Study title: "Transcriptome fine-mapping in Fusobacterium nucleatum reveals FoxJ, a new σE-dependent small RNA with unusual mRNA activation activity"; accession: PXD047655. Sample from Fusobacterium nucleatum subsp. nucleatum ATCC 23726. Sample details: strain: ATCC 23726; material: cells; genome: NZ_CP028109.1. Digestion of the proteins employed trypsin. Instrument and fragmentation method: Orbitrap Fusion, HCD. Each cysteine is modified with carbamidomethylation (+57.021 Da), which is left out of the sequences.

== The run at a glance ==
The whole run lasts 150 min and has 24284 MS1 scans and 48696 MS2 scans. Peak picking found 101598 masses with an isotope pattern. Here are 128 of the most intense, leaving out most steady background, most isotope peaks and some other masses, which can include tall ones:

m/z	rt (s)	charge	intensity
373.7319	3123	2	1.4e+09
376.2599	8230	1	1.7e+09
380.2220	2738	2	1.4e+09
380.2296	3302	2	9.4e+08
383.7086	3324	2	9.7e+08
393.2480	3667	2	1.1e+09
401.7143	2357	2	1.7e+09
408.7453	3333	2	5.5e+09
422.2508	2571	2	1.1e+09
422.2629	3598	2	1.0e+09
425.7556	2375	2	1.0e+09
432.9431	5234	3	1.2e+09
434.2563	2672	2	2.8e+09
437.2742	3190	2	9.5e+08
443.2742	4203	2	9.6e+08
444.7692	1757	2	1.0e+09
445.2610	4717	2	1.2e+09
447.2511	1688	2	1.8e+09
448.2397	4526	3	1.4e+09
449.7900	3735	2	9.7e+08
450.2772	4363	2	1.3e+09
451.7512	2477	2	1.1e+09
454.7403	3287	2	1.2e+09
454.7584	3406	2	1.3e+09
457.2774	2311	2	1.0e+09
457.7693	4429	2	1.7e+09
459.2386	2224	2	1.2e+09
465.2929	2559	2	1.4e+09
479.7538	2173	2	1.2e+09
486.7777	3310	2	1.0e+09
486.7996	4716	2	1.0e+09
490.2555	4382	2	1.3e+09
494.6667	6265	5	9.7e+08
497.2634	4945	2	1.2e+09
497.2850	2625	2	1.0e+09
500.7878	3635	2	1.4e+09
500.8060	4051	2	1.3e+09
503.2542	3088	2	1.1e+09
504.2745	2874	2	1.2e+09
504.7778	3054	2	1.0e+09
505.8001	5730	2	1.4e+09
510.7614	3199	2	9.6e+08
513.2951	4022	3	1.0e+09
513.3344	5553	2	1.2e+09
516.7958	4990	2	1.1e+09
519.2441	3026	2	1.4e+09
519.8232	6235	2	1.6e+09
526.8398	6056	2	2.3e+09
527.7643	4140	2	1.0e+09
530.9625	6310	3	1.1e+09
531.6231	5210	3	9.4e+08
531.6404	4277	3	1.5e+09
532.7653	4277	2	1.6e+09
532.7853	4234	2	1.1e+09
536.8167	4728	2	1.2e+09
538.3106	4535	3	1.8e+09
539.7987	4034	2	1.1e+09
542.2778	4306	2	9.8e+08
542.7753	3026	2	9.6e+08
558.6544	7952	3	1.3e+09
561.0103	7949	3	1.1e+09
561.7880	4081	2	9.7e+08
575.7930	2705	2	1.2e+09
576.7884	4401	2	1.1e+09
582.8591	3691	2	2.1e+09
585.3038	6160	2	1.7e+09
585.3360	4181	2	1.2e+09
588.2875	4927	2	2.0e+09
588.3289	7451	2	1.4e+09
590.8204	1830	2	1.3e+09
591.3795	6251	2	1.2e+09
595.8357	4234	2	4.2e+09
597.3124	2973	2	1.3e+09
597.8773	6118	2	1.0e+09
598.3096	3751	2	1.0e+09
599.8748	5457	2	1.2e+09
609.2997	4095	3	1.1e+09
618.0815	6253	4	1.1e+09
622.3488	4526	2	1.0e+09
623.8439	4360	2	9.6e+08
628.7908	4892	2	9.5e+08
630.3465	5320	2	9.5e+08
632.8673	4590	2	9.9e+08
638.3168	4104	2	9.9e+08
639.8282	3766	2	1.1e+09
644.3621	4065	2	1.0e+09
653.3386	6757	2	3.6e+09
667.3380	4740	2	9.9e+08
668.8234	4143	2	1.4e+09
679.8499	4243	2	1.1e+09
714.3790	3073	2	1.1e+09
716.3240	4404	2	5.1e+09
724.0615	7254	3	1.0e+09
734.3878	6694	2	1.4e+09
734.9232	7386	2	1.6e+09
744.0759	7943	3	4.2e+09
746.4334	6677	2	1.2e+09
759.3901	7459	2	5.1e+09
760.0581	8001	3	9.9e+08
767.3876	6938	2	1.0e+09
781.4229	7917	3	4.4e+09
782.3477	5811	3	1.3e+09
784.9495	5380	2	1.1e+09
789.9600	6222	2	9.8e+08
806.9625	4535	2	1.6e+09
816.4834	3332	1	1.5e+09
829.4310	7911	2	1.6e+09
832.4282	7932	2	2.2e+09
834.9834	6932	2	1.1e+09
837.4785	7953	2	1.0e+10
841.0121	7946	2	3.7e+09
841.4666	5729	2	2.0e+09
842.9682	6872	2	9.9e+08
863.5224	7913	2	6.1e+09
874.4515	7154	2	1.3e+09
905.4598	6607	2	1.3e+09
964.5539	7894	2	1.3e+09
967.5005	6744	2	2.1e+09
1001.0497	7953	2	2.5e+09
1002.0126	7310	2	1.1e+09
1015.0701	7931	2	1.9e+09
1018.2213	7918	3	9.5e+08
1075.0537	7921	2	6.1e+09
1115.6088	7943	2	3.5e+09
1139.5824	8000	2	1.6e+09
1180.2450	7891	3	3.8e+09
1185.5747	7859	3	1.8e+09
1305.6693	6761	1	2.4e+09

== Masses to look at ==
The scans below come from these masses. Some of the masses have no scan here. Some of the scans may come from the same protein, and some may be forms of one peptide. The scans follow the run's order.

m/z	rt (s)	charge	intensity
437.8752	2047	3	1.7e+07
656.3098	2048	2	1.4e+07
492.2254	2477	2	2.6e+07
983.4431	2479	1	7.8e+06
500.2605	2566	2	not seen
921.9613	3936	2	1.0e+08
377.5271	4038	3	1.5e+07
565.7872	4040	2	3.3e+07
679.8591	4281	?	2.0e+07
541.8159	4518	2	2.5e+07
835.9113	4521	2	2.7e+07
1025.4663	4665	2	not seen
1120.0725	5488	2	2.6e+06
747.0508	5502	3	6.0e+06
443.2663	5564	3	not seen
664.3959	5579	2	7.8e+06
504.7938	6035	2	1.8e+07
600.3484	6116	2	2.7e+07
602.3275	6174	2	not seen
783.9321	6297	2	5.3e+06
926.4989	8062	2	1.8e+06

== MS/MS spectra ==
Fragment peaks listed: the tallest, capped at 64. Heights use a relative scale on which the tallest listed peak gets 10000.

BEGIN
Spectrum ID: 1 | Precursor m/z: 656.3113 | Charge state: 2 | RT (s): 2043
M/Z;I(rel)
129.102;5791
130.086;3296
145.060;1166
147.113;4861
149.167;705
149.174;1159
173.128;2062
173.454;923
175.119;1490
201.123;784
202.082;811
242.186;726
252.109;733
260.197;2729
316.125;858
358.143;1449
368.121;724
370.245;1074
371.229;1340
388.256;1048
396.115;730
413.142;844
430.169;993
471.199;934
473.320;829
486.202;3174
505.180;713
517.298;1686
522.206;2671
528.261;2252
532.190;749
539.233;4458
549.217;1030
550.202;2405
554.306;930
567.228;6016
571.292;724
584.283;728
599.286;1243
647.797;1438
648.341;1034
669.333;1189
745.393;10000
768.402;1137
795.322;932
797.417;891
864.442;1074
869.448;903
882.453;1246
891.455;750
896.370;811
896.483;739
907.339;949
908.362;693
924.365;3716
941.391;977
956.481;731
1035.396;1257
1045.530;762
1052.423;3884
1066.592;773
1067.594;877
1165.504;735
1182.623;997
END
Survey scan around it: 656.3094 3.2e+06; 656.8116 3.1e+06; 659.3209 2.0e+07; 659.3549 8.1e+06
Top candidate: SGGNNHPMEQLK
Confidence: near certain
Alternatives: n/a
Peak assignments: 745.393 (y6) | 567.228 (b6) | 129.102 (y1-H2O) | 147.113 (y1) | 539.233 (a6) | 1052.423 (b10) | 924.365 (b9) | 130.086 (y1-NH3) | 486.202 (int(PMEQ)) | 260.197 (y2) | 550.202 (b6-NH3) | 517.298 (y4) | 358.143 (int(PME)) | 647.797 (prec-NH3++) | 371.229 (y3-NH3) | 1035.396 (b10-NH3) | 882.453 (y7) | 599.286 (int(PMEQL)) | 145.060 (b2) | 370.245 (y3-H2O) | 864.442 (y7-H2O) | 388.256 (y3) | 648.341 (y5) | 549.217 (b6-H2O) | 430.169 (b5) | 907.339 (b9-NH3) | 795.322 (b8) | 316.125 (b4) | 413.142 (b5-NH3) | 202.082 (b3) | 896.370 (a9) | 1165.504 (b11) | 252.109 (int(NH)) | 584.283 (y10++) | 242.186 (y2-H2O)

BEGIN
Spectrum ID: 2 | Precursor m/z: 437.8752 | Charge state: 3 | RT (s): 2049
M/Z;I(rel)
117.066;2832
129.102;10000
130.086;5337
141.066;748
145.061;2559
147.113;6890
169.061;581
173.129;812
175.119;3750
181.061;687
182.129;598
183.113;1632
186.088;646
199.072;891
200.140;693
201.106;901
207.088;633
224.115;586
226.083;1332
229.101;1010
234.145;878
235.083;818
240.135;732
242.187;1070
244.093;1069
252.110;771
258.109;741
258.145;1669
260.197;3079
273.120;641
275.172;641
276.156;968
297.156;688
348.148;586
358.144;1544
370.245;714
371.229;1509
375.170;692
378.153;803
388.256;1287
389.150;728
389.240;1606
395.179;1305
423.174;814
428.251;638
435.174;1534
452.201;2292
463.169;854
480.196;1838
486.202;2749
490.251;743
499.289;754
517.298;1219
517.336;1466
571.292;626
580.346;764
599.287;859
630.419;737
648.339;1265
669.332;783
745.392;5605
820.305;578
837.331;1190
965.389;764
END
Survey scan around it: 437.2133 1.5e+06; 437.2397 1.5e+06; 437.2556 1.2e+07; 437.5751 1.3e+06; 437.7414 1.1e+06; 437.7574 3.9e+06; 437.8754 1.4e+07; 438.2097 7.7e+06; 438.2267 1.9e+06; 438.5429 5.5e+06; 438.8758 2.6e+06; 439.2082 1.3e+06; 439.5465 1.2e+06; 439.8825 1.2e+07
The same neutral mass as scan 1, at another charge and at about the same time. Recurring here: scan 1's b2, y1, y2, y3, y4, y5 and y6.
Top candidate: SGGNNHPMEQLK
Confidence: near certain
Alternatives: n/a
Peak assignments: 129.102 (y1-H2O) | 147.113 (y1) | 745.392 (y6) | 130.086 (y1-NH3) | 260.197 (y2) | 117.066 (a2) | 486.202 (int(PMEQ)) | 145.061 (b2) | 358.144 (int(PME)) | 371.229 (y3-NH3) | 388.256 (y3) | 648.339 (y5) | 517.298 (y4) | 242.187 (y2-H2O) | 599.287 (int(PMEQL)) | 423.174 (int(GNNH)) | 499.289 (y4-H2O) | 389.150 (int(MEQ)) | 370.245 (y3-H2O)

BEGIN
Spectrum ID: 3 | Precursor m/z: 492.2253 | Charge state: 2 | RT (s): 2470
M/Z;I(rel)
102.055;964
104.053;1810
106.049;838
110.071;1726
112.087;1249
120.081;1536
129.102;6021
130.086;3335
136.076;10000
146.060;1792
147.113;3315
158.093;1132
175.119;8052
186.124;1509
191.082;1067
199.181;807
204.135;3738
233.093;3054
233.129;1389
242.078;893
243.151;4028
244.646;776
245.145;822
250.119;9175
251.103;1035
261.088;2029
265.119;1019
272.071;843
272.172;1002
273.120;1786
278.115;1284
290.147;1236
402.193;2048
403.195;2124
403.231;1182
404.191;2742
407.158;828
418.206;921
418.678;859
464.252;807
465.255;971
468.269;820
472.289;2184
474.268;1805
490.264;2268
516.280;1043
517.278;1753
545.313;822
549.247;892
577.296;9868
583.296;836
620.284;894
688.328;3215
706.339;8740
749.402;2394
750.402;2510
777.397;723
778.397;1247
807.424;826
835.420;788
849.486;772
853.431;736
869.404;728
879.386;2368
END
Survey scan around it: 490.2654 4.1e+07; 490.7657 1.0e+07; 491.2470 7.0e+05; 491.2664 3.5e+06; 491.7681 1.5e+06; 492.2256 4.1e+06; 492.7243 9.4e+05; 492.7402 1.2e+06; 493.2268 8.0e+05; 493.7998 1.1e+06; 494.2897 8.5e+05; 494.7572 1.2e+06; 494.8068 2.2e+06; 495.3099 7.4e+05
Top candidate: NYESSLDR
Confidence: near certain
Alternatives: n/a
Peak assignments: 136.076 (immonium Y) | 577.296 (y5) | 250.119 (a2) | 706.339 (y6) | 175.119 (y1) | 688.328 (y6-H2O) | 490.264 (y4) | 261.088 (b2-NH3) | 273.120 (y2-NH3) | 278.115 (b2) | 112.087 (immonium R-NH3) | 290.147 (y2) | 403.231 (y3) | 158.093 (y1-NH3) | 102.055 (immonium E) | 407.158 (b3) | 869.404 (y7)

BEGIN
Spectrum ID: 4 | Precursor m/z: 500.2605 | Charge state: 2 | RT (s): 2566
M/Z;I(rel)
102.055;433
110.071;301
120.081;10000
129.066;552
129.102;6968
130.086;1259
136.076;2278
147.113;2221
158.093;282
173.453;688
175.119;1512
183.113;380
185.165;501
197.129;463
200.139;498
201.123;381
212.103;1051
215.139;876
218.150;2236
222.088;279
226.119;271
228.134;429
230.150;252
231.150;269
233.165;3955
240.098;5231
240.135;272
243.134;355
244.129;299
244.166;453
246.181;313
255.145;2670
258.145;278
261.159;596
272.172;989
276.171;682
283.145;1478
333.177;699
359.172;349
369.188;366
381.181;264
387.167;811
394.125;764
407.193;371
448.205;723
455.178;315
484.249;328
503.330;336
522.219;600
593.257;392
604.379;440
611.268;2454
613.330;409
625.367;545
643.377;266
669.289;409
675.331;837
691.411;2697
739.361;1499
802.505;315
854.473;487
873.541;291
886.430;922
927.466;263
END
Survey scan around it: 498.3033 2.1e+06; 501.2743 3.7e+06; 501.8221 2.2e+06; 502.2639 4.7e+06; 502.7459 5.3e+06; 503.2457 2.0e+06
Top candidate: IFKYDDAK
Confidence: near certain
Alternatives: n/a
Peak assignments: 120.081 (immonium F) | 129.102 (y1-H2O) | 233.165 (a2) | 611.268 (y5) | 136.076 (immonium Y) | 218.150 (y2) | 147.113 (y1) | 739.361 (y6) | 130.086 (y1-NH3) | 886.430 (y7) | 394.125 (int(YDD)) | 448.205 (y4) | 333.177 (y3) | 276.171 (int(FK)) | 522.219 (int(KYDD)) | 261.159 (b2) | 200.139 (y2-H2O) | 593.257 (y5-H2O) | 201.123 (y2-NH3) | 407.193 (int(KYD))

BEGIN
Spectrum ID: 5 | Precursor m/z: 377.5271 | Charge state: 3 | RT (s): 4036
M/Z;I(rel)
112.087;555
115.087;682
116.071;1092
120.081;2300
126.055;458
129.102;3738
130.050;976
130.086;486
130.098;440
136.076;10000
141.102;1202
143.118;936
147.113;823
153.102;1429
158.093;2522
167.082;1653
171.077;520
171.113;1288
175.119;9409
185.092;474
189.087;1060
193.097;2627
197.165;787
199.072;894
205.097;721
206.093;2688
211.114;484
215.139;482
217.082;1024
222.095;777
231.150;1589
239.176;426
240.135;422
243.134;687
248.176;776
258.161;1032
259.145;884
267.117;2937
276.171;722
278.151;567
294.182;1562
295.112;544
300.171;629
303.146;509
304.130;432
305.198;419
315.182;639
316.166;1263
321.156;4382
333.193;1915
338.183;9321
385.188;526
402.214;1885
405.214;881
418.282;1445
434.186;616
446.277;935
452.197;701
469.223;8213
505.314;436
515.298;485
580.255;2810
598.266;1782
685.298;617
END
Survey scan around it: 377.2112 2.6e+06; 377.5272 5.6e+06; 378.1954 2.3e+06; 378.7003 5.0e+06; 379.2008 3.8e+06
Top candidate: KFGLSEMYR
Confidence: near certain
Alternatives: n/a
Peak assignments: 136.076 (immonium Y) | 175.119 (y1) | 338.183 (y2) | 469.223 (y3) | 321.156 (y2-NH3) | 267.117 (int(MY-CO)) | 580.255 (y4-H2O) | 158.093 (y1-NH3) | 120.081 (immonium F) | 333.193 (b3) | 598.266 (y4) | 418.282 (a4) | 171.113 (int(GL)) | 316.166 (b3-NH3) | 189.087 (int(SE-CO)) | 258.161 (b2-H2O) | 217.082 (int(SE)) | 143.118 (int(GL-CO)) | 446.277 (b4) | 199.072 (int(SE-H2O)) | 259.145 (b2-NH3) | 405.214 (int(FGLS)) | 248.176 (a2) | 276.171 (b2) | 205.097 (int(FG)) | 452.197 (y3-NH3) | 315.182 (b3-H2O) | 685.298 (y5) | 112.087 (immonium R-NH3) | 295.112 (int(MY)) | 515.298 (b5-H2O) | 305.198 (a3)

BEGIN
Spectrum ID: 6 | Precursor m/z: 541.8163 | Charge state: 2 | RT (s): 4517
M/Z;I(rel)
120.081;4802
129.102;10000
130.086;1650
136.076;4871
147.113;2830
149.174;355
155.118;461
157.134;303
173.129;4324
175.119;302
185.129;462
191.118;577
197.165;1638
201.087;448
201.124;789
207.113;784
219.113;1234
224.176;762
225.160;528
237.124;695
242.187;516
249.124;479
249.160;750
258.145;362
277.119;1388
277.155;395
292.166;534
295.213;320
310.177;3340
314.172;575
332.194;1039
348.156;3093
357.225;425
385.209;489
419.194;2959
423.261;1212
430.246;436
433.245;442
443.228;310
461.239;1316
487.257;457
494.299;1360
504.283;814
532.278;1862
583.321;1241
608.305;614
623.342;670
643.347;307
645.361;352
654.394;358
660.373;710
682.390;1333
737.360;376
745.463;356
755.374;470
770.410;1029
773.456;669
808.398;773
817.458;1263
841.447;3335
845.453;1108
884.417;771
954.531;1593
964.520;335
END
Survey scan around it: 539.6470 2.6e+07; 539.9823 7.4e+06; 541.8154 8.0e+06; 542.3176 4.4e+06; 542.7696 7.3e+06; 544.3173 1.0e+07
Top candidate: KLAFEALYK
Confidence: near certain
Alternatives: n/a
Peak assignments: 129.102 (y1-H2O) | 136.076 (immonium Y) | 120.081 (immonium F) | 310.177 (y2) | 841.447 (y7) | 348.156 (int(AFE)) | 419.194 (int(AFEA)) | 147.113 (y1) | 130.086 (y1-NH3) | 954.531 (y8) | 494.299 (y4) | 461.239 (int(LAFE)) | 423.261 (y3) | 770.410 (y6) | 224.176 (b2-H2O) | 660.373 (b6) | 623.342 (y5) | 773.456 (b7) | 314.172 (int(EAL)) | 292.166 (y2-H2O) | 225.160 (b2-NH3) | 242.187 (b2) | 745.463 (a7) | 295.213 (b3-H2O) | 643.347 (b6-NH3)

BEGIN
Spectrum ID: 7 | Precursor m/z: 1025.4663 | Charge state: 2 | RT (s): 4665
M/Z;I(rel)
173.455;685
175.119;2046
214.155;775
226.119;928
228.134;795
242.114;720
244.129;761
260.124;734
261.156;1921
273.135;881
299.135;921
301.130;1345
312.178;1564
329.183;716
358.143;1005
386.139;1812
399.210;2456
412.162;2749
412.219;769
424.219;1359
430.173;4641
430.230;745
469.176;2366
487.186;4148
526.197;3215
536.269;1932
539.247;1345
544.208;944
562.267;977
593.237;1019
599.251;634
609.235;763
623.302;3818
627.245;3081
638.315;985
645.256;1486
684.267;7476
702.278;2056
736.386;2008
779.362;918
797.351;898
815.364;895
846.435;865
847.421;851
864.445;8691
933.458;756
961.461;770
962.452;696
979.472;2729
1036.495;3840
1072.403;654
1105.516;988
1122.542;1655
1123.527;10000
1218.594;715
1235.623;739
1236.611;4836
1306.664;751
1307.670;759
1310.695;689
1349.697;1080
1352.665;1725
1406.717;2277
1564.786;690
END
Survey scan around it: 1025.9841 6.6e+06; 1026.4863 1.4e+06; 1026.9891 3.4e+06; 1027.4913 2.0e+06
Top candidate: EYHYYDNSINIVDYNK
Confidence: very likely
Alternatives: n/a
Peak assignments: 430.173 (b3) | 412.162 (b3-H2O) | 261.156 (y2) | 424.219 (y3) | 539.247 (y4) | 593.237 (b4) | 638.315 (y5) | 244.129 (y2-NH3) | 1072.403 (b8)

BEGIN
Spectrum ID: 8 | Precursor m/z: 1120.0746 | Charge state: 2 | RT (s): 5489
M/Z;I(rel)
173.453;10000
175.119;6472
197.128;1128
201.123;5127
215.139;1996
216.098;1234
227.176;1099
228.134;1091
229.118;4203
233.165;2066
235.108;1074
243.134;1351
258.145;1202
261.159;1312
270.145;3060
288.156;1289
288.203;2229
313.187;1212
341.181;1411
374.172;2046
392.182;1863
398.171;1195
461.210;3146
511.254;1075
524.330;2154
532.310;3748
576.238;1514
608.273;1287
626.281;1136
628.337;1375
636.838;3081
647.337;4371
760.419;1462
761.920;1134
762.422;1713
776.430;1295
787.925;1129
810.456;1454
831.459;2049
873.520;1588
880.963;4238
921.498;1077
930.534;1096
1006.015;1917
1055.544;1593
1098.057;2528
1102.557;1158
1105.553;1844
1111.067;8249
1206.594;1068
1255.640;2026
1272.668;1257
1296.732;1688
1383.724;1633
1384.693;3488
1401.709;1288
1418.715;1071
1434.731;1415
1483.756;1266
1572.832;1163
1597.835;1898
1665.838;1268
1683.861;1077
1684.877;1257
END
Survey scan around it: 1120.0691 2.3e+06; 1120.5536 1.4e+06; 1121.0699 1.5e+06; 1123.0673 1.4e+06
Top candidate: EVYFSLVESTQENTAPLRR
Confidence: very likely
Alternatives: n/a
Peak assignments: 1111.067 (prec-H2O++) | 175.119 (y1) | 201.123 (a2) | 229.118 (b2) | 1384.693 (y12-NH3) | 636.838 (y11++) | 270.145 (int(TAP)) | 524.330 (y4-NH3) | 374.172 (b3-H2O) | 1255.640 (y11-NH3) | 1006.015 (y17++) | 392.182 (b3) | 1055.544 (y18++) | 810.456 (y7-NH3) | 1401.709 (y12) | 608.273 (b5-H2O) | 1483.756 (y13-NH3) | 1272.668 (y11) | 1684.877 (y15-NH3 isotope) | 398.171 (int(YFS)) | 626.281 (b5) | 1683.861 (y15-NH3) | 511.254 (int(YFSL))

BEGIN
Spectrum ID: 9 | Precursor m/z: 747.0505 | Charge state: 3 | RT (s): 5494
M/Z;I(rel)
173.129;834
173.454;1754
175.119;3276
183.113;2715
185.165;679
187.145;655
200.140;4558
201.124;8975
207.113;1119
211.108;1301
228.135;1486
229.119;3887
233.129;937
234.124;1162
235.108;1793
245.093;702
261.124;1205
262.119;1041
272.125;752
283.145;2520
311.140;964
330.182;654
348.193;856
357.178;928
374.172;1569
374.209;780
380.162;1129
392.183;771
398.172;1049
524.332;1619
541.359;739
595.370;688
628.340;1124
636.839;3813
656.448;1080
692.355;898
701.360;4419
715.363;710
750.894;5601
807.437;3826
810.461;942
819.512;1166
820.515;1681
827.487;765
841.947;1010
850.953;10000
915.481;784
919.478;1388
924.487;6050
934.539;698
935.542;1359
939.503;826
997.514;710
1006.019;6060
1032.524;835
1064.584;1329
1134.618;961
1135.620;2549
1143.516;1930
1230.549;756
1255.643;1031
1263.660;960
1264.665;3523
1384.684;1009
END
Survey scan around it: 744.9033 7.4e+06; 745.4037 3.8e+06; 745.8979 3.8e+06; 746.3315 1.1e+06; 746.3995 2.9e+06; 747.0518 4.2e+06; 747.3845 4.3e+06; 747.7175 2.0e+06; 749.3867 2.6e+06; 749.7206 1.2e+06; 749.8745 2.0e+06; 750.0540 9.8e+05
The same neutral mass as scan 8, at another charge and at about the same time. Recurring here: scan 8's b2, b3, y1, y11++ and y17++.
Top candidate: EVYFSLVESTQENTAPLRR
Confidence: near certain
Alternatives: n/a
Peak assignments: 850.953 (y15++) | 201.124 (a2) | 1006.019 (y17++) | 924.487 (y16++) | 750.894 (y13++) | 701.360 (y12++) | 229.119 (b2) | 807.437 (y14++) | 636.839 (y11++) | 175.119 (y1) | 283.145 (int(YF-CO)) | 235.108 (int(FS)) | 524.332 (y4-NH3) | 374.172 (b3-H2O) | 211.108 (b2-H2O) | 380.162 (int(YFS-H2O)) | 207.113 (int(FS-CO)) | 398.172 (int(YFS)) | 1255.643 (y11-NH3) | 841.947 (y15-H2O++) | 1384.684 (y12-NH3) | 311.140 (int(YF)) | 810.461 (y7-NH3) | 692.355 (y12-H2O++) | 348.193 (int(FSL)) | 939.503 (y8-NH3) | 915.481 (y16-H2O++) | 392.183 (b3) | 827.487 (y7) | 541.359 (y4) | 997.514 (y17-NH3++) | 595.370 (y5-NH3) | 330.182 (int(FSL-H2O))

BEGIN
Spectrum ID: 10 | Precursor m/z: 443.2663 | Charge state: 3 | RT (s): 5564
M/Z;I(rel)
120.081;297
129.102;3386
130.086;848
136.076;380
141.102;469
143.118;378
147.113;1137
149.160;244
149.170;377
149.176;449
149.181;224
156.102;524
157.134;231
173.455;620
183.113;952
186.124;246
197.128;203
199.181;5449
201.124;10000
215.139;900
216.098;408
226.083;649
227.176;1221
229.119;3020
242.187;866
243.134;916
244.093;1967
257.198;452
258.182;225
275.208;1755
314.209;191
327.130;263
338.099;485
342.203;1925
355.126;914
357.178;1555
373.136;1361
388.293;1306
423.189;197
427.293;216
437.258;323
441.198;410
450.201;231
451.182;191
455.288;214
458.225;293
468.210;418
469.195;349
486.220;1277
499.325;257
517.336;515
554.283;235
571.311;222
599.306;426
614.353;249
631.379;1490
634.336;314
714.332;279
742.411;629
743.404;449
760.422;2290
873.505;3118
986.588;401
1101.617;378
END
Top candidate: LLDILENELKK
Confidence: near certain
Alternatives: n/a
Peak assignments: 199.181 (a2) | 129.102 (y1-H2O) | 873.505 (y7) | 760.422 (y6) | 342.203 (b3) | 275.208 (y2) | 357.178 (int(LEN)) | 631.379 (y5) | 373.136 (int(ENE)) | 388.293 (y3) | 486.220 (int(LENE)) | 227.176 (b2) | 147.113 (y1) | 355.126 (int(ENE-H2O)) | 130.086 (y1-NH3) | 742.411 (y6-H2O) | 517.336 (y4) | 257.198 (y2-H2O) | 986.588 (y8) | 1101.617 (y9) | 437.258 (y7++) | 499.325 (y4-H2O) | 614.353 (y5-NH3) | 258.182 (y2-NH3) | 427.293 (a4) | 455.288 (b4) | 314.209 (a3)

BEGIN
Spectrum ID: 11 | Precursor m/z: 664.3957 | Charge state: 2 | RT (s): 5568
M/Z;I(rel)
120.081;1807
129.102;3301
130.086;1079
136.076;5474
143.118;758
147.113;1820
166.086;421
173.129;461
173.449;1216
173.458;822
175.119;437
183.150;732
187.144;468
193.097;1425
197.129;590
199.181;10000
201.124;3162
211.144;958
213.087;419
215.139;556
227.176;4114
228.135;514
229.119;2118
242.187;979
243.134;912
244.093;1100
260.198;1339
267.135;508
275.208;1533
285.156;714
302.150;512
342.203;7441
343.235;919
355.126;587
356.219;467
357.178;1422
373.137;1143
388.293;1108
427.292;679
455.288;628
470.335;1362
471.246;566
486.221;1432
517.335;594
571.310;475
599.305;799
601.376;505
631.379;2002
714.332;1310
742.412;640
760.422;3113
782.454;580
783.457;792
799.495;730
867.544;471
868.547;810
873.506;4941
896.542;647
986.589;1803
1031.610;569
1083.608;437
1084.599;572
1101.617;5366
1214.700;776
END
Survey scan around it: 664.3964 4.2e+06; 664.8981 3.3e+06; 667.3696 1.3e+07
The same neutral mass as scan 10, in a different charge state and at about the same time. Recurring here: scan 10's y2, y3, y4, y5, y6, y7, y8 and y9.
Top candidate: LLDILENELKK
Confidence: near certain
Alternatives: n/a
Peak assignments: 199.181 (a2) | 342.203 (b3) | 1101.617 (y9) | 873.506 (y7) | 227.176 (b2) | 129.102 (y1-H2O) | 201.124 (int(LD-CO)) | 760.422 (y6) | 229.119 (int(LD)) | 631.379 (y5) | 147.113 (y1) | 986.589 (y8) | 275.208 (y2) | 486.221 (int(LENE)) | 357.178 (int(LEN)) | 373.137 (int(ENE)) | 388.293 (y3) | 244.093 (int(EN)) | 130.086 (y1-NH3) | 242.187 (int(LK)) | 243.134 (int(LE)) | 1214.700 (y10) | 427.292 (a4) | 742.412 (y6-H2O) | 455.288 (b4) | 517.335 (y4) | 355.126 (int(ENE-H2O)) | 1084.599 (y9-NH3) | 471.246 (int(DILE)) | 215.139 (int(LE-CO)) | 356.219 (int(ILE)) | 1083.608 (y9-H2O)

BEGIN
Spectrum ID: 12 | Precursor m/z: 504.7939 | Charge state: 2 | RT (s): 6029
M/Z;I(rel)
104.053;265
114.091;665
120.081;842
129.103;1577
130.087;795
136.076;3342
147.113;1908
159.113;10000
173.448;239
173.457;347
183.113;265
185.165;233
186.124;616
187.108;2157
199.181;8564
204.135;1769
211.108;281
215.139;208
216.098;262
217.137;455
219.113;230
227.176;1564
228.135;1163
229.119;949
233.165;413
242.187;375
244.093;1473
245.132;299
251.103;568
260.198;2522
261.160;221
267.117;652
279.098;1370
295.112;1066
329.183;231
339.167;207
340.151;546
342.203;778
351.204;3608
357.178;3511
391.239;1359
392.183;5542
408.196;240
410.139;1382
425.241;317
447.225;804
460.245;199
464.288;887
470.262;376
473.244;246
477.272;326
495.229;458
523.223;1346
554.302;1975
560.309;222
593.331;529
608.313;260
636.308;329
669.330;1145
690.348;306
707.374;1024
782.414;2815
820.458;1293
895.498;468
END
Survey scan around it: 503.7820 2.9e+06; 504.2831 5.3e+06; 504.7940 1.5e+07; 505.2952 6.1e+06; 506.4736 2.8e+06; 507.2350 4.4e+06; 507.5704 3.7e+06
Top candidate: LILDYMLK
Confidence: near certain
Alternatives: n/a
Peak assignments: 199.181 (a2) | 392.183 (int(LDY)) | 136.076 (immonium Y) | 782.414 (y6) | 260.198 (y2) | 554.302 (y4) | 147.113 (y1) | 129.103 (y1-H2O) | 227.176 (b2) | 410.139 (int(DYM)) | 391.239 (y3) | 523.223 (int(LDYM)) | 669.330 (y5) | 130.087 (y1-NH3) | 342.203 (int(ILD)) | 895.498 (y7) | 242.187 (y2-H2O) | 104.053 (immonium M) | 408.196 (int(YML))
Likely also present: SVLNEIFGK, 2+, precursor 503.78. Ions: 187.108 (b2) | 204.135 (y2) | 351.204 (y3) | 464.288 (y4) | 593.331 (y5) | 707.374 (y6) | 820.458 (y7)

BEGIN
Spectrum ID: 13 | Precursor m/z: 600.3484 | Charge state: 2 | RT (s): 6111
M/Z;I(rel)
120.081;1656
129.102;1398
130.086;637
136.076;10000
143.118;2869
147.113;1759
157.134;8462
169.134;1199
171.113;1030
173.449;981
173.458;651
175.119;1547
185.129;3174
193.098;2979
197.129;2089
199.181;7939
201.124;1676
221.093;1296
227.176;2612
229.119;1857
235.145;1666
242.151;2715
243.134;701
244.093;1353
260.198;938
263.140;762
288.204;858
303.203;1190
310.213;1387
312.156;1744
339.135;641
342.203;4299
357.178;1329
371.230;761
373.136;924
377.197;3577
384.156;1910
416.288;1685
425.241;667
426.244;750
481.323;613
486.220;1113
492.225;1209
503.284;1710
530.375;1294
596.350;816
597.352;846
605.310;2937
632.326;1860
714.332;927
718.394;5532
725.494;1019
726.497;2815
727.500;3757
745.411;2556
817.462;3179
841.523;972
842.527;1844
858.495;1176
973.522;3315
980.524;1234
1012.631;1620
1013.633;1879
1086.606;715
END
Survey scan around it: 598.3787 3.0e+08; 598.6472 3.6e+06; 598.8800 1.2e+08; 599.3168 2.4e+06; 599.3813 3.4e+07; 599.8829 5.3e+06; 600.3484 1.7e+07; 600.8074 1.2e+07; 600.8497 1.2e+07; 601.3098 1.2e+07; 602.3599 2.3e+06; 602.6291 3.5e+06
Compared with scan 11, this peptide measures about 128.09 Da lighter. The peaks in common include that scan's b2, b3 and y1. Shifted by that mass: that scan's y3 to 260.198 (y2 here), y5 to 503.284 (y4 here), y6 to 632.326 (y5 here), y7 to 745.411 (y6 here), y8 to 858.495 (y7 here).
Top candidate: LLDILENELK
Confidence: near certain
Alternatives: n/a
Peak assignments: 199.181 (a2) | 342.203 (b3) | 973.522 (y8) | 227.176 (b2) | 745.411 (y6) | 632.326 (y5) | 147.113 (y1) | 503.284 (y4) | 129.102 (y1-H2O) | 357.178 (int(LEN)) | 858.495 (y7) | 486.220 (int(LENE)) | 260.198 (y2) | 373.136 (int(ENE)) | 371.230 (y3-H2O) | 1086.606 (y9) | 130.086 (y1-NH3)

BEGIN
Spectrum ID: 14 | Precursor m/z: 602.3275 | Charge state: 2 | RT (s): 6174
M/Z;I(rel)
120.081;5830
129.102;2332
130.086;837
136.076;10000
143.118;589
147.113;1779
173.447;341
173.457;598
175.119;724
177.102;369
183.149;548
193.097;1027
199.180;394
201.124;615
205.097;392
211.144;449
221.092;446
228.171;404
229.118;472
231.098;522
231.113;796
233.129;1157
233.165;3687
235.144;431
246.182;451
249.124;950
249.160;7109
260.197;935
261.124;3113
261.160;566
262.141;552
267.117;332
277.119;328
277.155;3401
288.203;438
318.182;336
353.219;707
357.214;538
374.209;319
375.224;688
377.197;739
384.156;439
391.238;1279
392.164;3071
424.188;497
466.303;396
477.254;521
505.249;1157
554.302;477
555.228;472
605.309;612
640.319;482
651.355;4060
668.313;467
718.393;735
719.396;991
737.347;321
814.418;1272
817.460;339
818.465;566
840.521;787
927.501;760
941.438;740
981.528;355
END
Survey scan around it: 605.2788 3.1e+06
Top candidate: LYLYPYMLK
Confidence: near certain
Alternatives: n/a
Peak assignments: 136.076 (immonium Y) | 249.160 (a2) | 651.355 (y5) | 277.155 (b2) | 261.124 (int(YP)) | 392.164 (int(PYM)) | 129.102 (y1-H2O) | 147.113 (y1) | 391.238 (y3) | 814.418 (y6) | 233.129 (int(YP-CO)) | 505.249 (int(PYML)) | 260.197 (y2) | 130.086 (y1-NH3) | 927.501 (y7) | 424.188 (int(YPY)) | 554.302 (y4) | 555.228 (int(YPYM)) | 374.209 (y3-NH3)

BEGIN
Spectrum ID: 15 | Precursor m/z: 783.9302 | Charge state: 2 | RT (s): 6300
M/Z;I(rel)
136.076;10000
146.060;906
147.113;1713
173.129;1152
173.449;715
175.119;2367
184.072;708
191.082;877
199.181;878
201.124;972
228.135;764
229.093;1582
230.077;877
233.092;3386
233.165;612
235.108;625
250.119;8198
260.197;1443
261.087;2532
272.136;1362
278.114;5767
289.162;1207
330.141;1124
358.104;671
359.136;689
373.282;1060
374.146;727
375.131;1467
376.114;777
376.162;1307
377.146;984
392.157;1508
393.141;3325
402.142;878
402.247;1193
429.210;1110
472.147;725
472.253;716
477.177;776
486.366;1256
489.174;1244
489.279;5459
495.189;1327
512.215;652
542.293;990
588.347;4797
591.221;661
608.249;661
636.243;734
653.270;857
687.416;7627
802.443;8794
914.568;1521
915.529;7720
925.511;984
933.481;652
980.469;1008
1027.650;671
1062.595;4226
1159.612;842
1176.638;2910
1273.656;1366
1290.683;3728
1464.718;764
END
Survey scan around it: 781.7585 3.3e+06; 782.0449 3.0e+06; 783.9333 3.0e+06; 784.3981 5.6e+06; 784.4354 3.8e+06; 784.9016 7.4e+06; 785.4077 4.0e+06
Top candidate: YNDFISNQVLLLK
Confidence: near certain
Alternatives: n/a
Peak assignments: 136.076 (immonium Y) | 250.119 (a2) | 278.114 (b2) | 393.141 (b3) | 261.087 (b2-NH3) | 147.113 (y1) | 914.568 (y8) | 375.131 (b3-H2O) | 260.197 (y2) | 486.366 (y4) | 330.141 (int(SNQ)) | 429.210 (int(SNQV)) | 373.282 (y3) | 377.146 (int(NDF)) | 376.114 (b3-NH3) | 1027.650 (y9)
Likely also present: NYNNFLDVVSLNR, 2+, precursor 784.40. Ions: 175.119 (y1) | 289.162 (y2) | 392.157 (b3) | 402.247 (y3) | 489.279 (y4) | 588.347 (y5) | 653.270 (b5) | 687.416 (y6) | 802.443 (y7) | 915.529 (y8) | 1062.595 (y9) | 1176.638 (y10) | 1290.683 (y11)

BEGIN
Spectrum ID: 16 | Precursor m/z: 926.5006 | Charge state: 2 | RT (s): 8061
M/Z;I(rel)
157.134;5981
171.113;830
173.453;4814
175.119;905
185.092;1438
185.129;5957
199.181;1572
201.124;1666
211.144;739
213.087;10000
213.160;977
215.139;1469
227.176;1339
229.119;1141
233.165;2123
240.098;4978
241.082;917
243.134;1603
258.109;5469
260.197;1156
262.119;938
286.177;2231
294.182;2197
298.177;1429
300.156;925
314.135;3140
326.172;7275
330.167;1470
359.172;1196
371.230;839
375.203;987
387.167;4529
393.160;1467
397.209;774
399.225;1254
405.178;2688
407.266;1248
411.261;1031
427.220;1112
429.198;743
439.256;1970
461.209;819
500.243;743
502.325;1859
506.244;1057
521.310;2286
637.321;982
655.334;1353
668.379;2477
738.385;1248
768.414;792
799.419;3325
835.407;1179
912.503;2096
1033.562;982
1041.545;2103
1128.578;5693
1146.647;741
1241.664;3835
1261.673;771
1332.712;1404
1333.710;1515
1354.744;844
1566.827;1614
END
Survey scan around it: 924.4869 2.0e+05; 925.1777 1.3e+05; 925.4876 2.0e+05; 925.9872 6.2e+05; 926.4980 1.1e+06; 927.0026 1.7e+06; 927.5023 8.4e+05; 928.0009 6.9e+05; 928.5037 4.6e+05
Top candidate: AITPDILSEIMFNLFK
Confidence: near certain
Alternatives: n/a
Peak assignments: 326.172 (int(PDI)) | 157.134 (a2) | 185.129 (b2) | 1128.578 (y9) | 1241.664 (y10) | 799.419 (y6) | 314.135 (int(TPD)) | 668.379 (y5) | 521.310 (y4) | 286.177 (b3) | 294.182 (y2) | 1041.545 (y8) | 912.503 (y7) | 439.256 (int(PDIL)) | 1566.827 (y13) | 330.167 (int(LSE)) | 393.160 (int(MFN)) | 655.334 (int(PDILSE)) | 407.266 (y3) | 427.220 (int(ITPD)) | 506.244 (int(IMFN)) | 375.203 (int(FNL)) | 1354.744 (y11) | 461.209 (int(SEIM))
Likely also present: EQFIADLEAMTVLELK, 2+, precursor 925.49. Ions: 258.109 (b2) | 260.197 (y2) | 405.178 (b3) | 502.325 (y4) | 1033.562 (y9) | 1146.647 (y10) | 1261.673 (y11) | 1332.712 (y12)

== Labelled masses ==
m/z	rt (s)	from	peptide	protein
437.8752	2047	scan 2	SGGNNHPMEQLK	pepF
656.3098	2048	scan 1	SGGNNHPMEQLK	pepF
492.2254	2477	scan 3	NYESSLDR	pepF
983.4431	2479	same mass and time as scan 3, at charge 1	NYESSLDR	pepF
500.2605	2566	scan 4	IFKYDDAK	pepF
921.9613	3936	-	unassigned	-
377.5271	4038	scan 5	KFGLSEMYR	pepF
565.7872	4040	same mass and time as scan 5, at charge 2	KFGLSEMYR	pepF
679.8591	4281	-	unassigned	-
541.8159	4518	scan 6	KLAFEALYK	pepF
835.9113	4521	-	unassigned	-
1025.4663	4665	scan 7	EYHYYDNSINIVDYNK	pepF
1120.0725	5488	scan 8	EVYFSLVESTQENTAPLRR	pepF
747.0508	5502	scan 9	EVYFSLVESTQENTAPLRR	pepF
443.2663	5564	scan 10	LLDILENELKK	pepF
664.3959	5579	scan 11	LLDILENELKK	pepF
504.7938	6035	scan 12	LILDYMLK	pepF
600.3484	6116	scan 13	LLDILENELK	pepF
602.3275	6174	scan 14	LYLYPYMLK	pepF
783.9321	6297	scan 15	YNDFISNQVLLLK	phosphoserine phosphatase (D5RED2)
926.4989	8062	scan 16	AITPDILSEIMFNLFK	pepF

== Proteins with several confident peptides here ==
- Scans 1, 2, 3, 4, 5, 6, 7, 8, 9, 10, 11, 12, 13, 14 and 16: 12 peptides of Oligopeptidase F (pepF, D5REC7). These scans cover residues 70-78, 134-142, 212-220, 248-255, 265-283, 296-319, 423-430, 475-490, 553-564 and 586-596 of its 600 residues.